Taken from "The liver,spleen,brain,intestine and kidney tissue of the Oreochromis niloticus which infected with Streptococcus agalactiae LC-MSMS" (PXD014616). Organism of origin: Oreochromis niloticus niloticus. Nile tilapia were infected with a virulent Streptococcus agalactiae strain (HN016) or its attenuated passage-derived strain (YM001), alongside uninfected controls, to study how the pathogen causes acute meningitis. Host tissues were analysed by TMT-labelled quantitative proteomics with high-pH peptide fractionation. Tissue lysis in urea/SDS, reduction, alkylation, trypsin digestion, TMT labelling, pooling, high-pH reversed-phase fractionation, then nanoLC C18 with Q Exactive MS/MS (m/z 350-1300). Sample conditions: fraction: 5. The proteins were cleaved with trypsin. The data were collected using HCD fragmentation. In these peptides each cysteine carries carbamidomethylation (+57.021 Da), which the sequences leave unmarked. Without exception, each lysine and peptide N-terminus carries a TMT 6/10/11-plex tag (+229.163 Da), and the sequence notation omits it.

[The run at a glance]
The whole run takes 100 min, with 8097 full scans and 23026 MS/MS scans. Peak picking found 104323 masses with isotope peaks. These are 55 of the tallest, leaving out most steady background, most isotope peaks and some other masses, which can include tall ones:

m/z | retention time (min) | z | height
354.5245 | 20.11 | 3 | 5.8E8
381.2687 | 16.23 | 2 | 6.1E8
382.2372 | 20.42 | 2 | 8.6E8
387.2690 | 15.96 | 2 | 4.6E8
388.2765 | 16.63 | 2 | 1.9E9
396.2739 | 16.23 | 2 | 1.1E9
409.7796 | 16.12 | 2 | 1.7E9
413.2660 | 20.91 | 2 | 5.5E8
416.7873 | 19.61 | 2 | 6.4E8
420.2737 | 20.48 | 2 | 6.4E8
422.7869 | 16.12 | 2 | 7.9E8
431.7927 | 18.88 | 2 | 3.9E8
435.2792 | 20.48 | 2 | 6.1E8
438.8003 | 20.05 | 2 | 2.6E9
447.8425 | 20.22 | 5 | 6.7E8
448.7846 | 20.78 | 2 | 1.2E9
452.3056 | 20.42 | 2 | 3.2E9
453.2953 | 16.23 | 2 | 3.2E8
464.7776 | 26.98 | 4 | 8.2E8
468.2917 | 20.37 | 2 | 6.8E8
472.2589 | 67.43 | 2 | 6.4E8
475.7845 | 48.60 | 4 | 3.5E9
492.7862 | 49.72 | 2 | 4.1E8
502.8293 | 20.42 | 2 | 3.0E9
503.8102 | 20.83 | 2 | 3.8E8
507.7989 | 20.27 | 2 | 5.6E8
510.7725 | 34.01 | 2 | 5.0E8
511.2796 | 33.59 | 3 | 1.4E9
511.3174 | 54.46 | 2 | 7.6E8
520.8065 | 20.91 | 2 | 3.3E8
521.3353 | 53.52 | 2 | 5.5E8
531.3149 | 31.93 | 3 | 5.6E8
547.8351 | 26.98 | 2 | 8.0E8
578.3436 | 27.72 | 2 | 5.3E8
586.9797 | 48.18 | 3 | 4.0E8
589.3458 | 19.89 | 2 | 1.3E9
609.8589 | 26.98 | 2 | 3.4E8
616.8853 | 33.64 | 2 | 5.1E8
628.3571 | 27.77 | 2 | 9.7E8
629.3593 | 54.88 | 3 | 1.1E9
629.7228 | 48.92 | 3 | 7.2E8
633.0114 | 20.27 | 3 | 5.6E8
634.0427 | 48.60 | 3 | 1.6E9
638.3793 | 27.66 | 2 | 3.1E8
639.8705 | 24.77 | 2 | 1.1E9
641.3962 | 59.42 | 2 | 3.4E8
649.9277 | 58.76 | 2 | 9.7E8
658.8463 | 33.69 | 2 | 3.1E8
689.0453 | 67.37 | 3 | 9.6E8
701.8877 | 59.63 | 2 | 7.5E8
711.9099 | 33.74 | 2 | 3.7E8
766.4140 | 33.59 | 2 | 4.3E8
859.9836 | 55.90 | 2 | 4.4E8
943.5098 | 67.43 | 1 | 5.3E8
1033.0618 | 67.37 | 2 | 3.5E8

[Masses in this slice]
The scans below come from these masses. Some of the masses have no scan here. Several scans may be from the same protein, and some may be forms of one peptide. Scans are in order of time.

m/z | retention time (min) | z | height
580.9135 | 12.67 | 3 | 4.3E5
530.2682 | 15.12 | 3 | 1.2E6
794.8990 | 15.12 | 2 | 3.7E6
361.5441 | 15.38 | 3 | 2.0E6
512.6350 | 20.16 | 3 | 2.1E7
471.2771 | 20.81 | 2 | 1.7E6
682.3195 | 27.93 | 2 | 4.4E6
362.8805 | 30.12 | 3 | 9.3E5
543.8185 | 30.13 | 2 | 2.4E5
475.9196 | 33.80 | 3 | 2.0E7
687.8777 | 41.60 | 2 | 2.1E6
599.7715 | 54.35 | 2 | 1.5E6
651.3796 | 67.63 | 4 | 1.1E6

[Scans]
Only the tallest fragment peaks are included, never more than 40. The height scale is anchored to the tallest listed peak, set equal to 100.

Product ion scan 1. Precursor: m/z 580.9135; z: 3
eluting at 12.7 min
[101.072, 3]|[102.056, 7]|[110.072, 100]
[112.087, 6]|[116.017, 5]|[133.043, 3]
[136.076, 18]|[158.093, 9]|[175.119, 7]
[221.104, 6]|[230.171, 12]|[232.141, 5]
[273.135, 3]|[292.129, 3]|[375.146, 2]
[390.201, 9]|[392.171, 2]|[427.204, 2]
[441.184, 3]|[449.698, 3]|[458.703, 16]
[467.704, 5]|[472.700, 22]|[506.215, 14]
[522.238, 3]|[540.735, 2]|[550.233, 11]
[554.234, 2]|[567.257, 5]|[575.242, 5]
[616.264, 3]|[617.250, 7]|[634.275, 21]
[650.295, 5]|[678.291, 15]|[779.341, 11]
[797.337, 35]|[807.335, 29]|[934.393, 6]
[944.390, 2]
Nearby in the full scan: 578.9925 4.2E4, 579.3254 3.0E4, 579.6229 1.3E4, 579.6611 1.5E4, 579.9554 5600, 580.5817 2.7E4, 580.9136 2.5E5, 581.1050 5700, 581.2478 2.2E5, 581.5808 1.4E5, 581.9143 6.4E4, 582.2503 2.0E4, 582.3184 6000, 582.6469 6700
Candidates, best first:
- CCQEHYQNCGR (confidence 0.99)
Fragment ions: y1 (175.12); y2 (232.14); y3 (392.17); y4 (506.22); y5 (634.28); y6 (797.34); y7 (934.39); y7 2+ (467.70); b1 (390.20); b2 (550.23); b3 (678.29); b4 (807.34); b5 (944.39); b5 2+ (472.70); b6 2+ (554.23); y1-NH3 (158.09); y3-NH3 (375.15); y5-NH3 (617.25); a2 (522.24); a3 (650.30); a4 (779.34); precursor-NH3 3+ (575.24); int(YQ) (292.13); Imm-Q (101.07); Imm-E (102.06); Imm-H (110.07); Imm-R-NH3 (112.09); Imm-C(cam) (133.04); Imm-Y (136.08); whole tag (230.17)

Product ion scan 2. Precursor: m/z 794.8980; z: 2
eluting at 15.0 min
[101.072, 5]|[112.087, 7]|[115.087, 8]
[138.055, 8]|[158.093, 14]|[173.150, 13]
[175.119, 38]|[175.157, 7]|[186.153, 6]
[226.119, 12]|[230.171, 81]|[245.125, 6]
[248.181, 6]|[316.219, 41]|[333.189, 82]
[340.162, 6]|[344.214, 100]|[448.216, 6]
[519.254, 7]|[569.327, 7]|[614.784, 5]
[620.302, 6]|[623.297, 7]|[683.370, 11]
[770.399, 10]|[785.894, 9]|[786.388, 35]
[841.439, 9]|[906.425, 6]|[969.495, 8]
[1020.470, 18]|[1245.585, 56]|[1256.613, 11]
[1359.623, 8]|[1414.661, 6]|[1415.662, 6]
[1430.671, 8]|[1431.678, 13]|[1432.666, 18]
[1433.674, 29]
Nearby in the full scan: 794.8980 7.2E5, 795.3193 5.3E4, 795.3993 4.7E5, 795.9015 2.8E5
Candidates, best first:
- NPQNSAQTADASR (confidence 0.99)
Fragment ions: y1 (175.12); y3 (333.19); y4 (448.22); y5 (519.25); y6 (620.30); y9 (906.43); y10 (1020.47); y12 (1245.59); y12 2+ (623.30); b1 (344.21); b3 (569.33); b4 (683.37); b5 (770.40); b6 (841.44); b7 (969.50); b10 (1256.61); y1-NH3 (158.09); y2-NH3 (245.13); y12-NH3 2+ (614.78); a1 (316.22); precursor-H2O 2+ (785.89); precursor-NH3 2+ (786.39); int(PQ) (226.12); int(PQN) (340.16); Imm-Q (101.07); Imm-R-NH3 (112.09); whole tag (230.17)

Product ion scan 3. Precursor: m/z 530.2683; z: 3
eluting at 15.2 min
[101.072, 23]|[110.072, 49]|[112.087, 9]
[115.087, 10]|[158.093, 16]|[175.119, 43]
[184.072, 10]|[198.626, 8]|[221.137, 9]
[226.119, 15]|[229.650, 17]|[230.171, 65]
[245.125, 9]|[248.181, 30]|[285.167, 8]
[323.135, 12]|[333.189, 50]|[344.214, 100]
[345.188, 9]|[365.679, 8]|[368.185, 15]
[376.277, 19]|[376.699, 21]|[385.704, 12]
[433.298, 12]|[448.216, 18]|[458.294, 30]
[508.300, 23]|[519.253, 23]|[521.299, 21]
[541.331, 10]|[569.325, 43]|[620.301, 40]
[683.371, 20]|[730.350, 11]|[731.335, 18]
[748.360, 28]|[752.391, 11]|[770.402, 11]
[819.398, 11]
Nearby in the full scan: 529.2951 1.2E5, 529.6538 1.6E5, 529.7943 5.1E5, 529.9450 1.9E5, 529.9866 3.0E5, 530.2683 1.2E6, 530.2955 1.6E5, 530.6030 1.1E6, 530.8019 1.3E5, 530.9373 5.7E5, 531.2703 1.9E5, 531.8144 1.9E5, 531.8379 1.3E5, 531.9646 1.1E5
The same neutral mass as scan 2, in a different charge state and at about the same time. The peaks in common include that scan's b3, b4, b5, y1, y3, y4, y5 and y6.
Candidates, best first:
- NPQNSAQTADASR (confidence 0.99)
Fragment ions: y1 (175.12); y3 (333.19); y4 (448.22); y5 (519.25); y6 (620.30); y7 (748.36); y8 (819.40); b1 (344.21); b3 (569.33); b4 (683.37); b5 (770.40); y1-NH3 (158.09); y2-NH3 (245.13); y7-H2O (730.35); y7-NH3 (731.34); y7-H2O 2+ (365.68); b5-H2O (752.39); a3 (541.33); int(PQ) (226.12); Imm-Q (101.07); Imm-R-NH3 (112.09); whole tag (230.17)

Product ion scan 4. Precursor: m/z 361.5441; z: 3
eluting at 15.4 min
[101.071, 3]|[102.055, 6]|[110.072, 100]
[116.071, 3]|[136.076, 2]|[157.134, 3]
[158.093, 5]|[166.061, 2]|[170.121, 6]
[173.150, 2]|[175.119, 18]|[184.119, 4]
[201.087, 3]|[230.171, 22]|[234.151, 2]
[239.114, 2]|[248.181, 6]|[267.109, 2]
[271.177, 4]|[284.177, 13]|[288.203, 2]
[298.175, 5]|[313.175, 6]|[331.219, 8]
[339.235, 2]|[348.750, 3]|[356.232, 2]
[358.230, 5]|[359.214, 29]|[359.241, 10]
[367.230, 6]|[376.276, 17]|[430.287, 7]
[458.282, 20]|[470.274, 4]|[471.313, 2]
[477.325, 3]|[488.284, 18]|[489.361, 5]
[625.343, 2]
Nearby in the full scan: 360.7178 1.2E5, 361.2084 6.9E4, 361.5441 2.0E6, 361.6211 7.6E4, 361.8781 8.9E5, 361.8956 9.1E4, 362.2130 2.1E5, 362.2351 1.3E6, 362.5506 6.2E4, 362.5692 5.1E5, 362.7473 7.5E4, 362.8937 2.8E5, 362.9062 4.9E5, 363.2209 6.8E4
Candidates, best first:
- EVHEAIR (confidence 0.99)
Fragment ions: y1 (175.12); y2 (288.20); y3 (359.24); y4 (488.28); y5 (625.34); y5 2+ (313.18); b1 (359.21); b2 (458.28); b3 2+ (298.18); y1-NH3 (158.09); y2-NH3 (271.18); y4-H2O (470.27); a1 (331.22); a2 (430.29); int(EA) (201.09); int(HE-CO) (239.11); int(HE) (267.11); Imm-E (102.06); Imm-H (110.07); whole tag (230.17)

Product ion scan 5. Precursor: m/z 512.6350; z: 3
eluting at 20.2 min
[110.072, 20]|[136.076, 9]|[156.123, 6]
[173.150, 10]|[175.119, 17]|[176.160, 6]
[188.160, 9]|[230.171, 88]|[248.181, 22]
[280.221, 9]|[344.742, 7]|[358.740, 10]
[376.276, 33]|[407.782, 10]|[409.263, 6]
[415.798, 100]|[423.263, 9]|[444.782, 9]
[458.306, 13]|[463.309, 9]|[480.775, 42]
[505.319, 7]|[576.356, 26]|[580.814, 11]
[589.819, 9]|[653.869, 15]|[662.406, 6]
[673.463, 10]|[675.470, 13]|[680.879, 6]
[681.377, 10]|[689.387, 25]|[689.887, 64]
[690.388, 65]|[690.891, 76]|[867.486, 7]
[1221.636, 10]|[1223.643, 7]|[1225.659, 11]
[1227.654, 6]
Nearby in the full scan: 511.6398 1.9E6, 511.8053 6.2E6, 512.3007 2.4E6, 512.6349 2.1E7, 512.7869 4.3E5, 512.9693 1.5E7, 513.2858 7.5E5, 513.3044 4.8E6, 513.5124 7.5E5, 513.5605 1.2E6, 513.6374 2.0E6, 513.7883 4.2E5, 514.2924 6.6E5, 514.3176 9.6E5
Candidates, best first:
- KEEDAEK (confidence 0.98)
Fragment ions: y1 (376.28); y2 (505.32); y3 (576.36); b2 2+ (358.74); b3 2+ (423.26); b4 2+ (480.78); b6 2+ (580.81); whole tag (230.17)

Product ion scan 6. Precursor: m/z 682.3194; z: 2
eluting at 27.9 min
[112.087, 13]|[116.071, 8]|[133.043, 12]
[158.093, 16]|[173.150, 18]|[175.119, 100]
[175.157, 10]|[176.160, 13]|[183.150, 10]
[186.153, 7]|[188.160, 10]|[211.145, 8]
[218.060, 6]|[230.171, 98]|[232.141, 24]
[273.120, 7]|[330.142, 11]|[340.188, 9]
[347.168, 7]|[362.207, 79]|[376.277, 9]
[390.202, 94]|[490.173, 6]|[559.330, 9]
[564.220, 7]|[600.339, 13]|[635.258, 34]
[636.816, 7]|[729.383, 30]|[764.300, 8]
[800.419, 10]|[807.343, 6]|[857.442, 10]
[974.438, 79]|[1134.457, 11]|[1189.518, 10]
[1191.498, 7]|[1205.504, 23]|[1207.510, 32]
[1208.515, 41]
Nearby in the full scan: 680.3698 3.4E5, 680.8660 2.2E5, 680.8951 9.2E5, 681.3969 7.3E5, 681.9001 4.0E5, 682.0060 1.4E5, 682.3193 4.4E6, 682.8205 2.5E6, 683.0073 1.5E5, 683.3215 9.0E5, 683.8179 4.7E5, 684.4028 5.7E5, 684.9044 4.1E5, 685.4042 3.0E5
Candidates, best first:
- CPLEAGCGDR (confidence 0.99)
Fragment ions: y1 (175.12); y3 (347.17); y5 (564.22); y6 (635.26); y7 (764.30); y9 (974.44); b1 (390.20); b3 (600.34); b4 (729.38); b5 (800.42); b6 (857.44); b9 (1189.52); y1-NH3 (158.09); y2-NH3 (273.12); y3-NH3 (330.14); y4-NH3 (490.17); a1 (362.21); int(PL-CO) (183.15); int(PL) (211.15); int(GC) (218.06); int(PLE) (340.19); Imm-R-NH3 (112.09); Imm-C(cam) (133.04); whole tag (230.17)

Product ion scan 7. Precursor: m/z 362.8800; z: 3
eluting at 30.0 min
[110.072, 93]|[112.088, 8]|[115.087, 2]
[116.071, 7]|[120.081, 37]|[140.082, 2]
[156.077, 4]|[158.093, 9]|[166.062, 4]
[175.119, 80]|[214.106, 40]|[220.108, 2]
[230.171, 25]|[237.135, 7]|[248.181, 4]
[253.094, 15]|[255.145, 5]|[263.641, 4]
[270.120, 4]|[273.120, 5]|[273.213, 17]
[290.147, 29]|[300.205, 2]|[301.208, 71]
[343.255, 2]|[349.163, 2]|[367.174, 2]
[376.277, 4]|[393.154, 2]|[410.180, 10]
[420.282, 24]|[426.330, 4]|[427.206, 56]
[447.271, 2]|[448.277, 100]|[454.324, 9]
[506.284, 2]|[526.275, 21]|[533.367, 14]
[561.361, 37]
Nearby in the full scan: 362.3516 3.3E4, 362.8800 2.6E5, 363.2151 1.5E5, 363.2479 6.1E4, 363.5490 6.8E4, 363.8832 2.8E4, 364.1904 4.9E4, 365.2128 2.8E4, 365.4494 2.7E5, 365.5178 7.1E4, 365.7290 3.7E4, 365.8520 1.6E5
Candidates, best first:
- AFLVHDR (confidence 0.99)
Fragment ions: y1 (175.12); y2 (290.15); y3 (427.21); y3 2+ (214.11); y4 (526.28); y4 2+ (263.64); b1 (301.21); b2 (448.28); b3 (561.36); y1-NH3 (158.09); y2-NH3 (273.12); y3-NH3 (410.18); a1 (273.21); a2 (420.28); a3 (533.37); int(VH) (237.14); int(HD) (253.09); Imm-H (110.07); Imm-R-NH3 (112.09); Imm-F (120.08); whole tag (230.17)

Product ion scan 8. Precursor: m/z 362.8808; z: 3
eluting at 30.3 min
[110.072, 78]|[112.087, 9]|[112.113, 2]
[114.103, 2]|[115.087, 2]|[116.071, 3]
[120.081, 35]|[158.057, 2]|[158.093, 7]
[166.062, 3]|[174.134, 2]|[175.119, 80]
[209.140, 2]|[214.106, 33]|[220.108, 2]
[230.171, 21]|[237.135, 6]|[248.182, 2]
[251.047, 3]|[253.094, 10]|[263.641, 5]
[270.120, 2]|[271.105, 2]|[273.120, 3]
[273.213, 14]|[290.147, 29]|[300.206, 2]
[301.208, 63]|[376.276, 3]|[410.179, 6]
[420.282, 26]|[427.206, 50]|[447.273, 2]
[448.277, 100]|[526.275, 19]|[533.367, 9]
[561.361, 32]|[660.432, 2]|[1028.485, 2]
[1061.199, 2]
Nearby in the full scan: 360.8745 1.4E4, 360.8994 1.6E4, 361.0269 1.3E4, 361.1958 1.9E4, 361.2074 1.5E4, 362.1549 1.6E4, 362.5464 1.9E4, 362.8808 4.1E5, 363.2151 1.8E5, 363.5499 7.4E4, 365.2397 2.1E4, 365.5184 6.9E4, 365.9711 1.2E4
The same precursor as scan 7 and at about the same time. Shared peaks include that scan's b2, b3, y1, y2, y3, y3 2+, y4 and y4 2+.
Candidates, best first:
- AFLVHDR (confidence 0.99)
Fragment ions: y1 (175.12); y2 (290.15); y3 (427.21); y3 2+ (214.11); y4 (526.28); y4 2+ (263.64); b1 (301.21); b2 (448.28); b3 (561.36); b4 (660.43); y1-NH3 (158.09); y2-NH3 (273.12); y3-NH3 (410.18); a1 (273.21); a2 (420.28); a3 (533.37); int(VH-CO) (209.14); int(VH) (237.14); int(HD) (253.09); Imm-H (110.07); Imm-R-NH3 (112.09); Imm-F (120.08); whole tag (230.17)

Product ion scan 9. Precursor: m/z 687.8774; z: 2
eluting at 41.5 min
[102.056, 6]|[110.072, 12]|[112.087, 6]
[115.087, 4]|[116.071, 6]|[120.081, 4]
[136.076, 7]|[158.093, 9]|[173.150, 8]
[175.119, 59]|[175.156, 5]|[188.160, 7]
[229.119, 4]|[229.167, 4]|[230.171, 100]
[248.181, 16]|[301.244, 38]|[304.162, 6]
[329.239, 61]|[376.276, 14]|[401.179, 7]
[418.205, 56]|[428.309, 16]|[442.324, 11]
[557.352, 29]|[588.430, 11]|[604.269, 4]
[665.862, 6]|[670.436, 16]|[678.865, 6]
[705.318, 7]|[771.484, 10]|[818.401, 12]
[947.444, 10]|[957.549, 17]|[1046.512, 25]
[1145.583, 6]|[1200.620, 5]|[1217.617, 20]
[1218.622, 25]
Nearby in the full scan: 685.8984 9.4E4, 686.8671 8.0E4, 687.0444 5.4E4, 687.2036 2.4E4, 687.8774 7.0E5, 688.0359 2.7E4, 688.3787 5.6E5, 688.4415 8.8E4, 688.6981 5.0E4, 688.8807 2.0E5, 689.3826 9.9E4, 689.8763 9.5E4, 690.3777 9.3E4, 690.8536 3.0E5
Candidates, best first:
- VVELTADNER (confidence 0.99)
Fragment ions: y1 (175.12); y2 (304.16); y3 (418.21); y5 (604.27); y6 (705.32); y7 (818.40); y8 (947.44); y9 (1046.51); b1 (329.24); b2 (428.31); b3 (557.35); b4 (670.44); b5 (771.48); b7 (957.55); y1-NH3 (158.09); y3-NH3 (401.18); a1 (301.24); precursor-H2O 2+ (678.87); int(VE) (229.12); Imm-E (102.06); Imm-R-NH3 (112.09); whole tag (230.17)

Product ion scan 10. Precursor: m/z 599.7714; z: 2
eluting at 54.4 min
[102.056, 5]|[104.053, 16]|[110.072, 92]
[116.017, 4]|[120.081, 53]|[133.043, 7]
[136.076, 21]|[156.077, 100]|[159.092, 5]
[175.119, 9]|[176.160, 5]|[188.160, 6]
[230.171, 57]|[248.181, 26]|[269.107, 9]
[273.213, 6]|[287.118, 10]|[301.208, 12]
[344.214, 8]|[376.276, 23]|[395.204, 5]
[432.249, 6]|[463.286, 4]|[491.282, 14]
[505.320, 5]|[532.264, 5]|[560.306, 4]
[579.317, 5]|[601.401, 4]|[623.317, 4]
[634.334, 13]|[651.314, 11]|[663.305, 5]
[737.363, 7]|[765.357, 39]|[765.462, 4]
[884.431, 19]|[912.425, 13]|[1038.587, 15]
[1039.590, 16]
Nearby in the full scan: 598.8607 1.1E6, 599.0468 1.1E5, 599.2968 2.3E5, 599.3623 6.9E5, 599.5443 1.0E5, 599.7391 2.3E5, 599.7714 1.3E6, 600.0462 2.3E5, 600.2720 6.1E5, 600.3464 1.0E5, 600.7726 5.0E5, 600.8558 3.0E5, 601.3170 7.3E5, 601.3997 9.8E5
Candidates, best first:
- GGFCNFMH (confidence 0.99)
Fragment ions: y1 (156.08); y2 (287.12); b2 (344.21); b3 (491.28); b4 (651.31); b5 (765.36); b6 (912.43); y2-H2O (269.11); a3 (463.29); a4 (623.32); a5 (737.36); a6 (884.43); Imm-M (104.05); Imm-H (110.07); Imm-F (120.08); Imm-C(cam) (133.04); whole tag (230.17)

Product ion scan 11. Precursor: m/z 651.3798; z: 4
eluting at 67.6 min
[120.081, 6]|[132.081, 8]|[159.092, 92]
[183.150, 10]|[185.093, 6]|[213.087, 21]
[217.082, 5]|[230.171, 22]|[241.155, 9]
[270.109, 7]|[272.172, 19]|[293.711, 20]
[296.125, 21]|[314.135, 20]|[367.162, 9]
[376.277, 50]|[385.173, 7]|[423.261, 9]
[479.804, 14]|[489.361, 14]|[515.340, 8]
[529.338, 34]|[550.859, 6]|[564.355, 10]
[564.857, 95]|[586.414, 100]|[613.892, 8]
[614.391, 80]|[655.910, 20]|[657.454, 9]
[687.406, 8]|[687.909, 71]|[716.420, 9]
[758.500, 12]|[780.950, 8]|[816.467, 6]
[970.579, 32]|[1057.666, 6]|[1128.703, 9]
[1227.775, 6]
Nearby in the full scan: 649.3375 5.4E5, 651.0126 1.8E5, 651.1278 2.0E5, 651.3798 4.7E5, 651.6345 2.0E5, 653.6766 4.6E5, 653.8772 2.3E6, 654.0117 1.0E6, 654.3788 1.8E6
Candidates, best first: no peptide assigned

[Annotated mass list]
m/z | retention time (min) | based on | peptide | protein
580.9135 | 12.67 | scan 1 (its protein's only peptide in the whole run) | CCQEHYQNCGR | TSPAN9 (rests on one peptide)
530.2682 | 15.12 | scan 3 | NPQNSAQTADASR | a variant or close relative of u2af1
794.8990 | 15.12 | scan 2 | NPQNSAQTADASR | a variant or close relative of u2af1
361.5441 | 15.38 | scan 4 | EVHEAIR | SNX8
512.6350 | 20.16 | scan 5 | KEEDAEK | u2af1
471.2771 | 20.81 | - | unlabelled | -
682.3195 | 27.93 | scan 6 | CPLEAGCGDR | c7b
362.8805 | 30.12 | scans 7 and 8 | AFLVHDR | c7b
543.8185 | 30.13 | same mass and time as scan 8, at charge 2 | AFLVHDR | c7b
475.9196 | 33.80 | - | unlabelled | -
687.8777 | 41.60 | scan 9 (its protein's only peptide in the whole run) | VVELTADNER | CEBPA (rests on one peptide)
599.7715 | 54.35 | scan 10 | GGFCNFMH | u2af1
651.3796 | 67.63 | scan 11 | unlabelled | -

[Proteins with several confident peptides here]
- Scans 2, 3, 5 and 10: 3 peptides of U2 small nuclear RNA auxiliary factor 1 (u2af1, I3KA44) or of its close relatives.
- Scans 6, 7 and 8: 2 peptides of Complement component C7 (c7b, I3K4P3). These scans cover residues 116-125 and 251-257 of its 865 residues.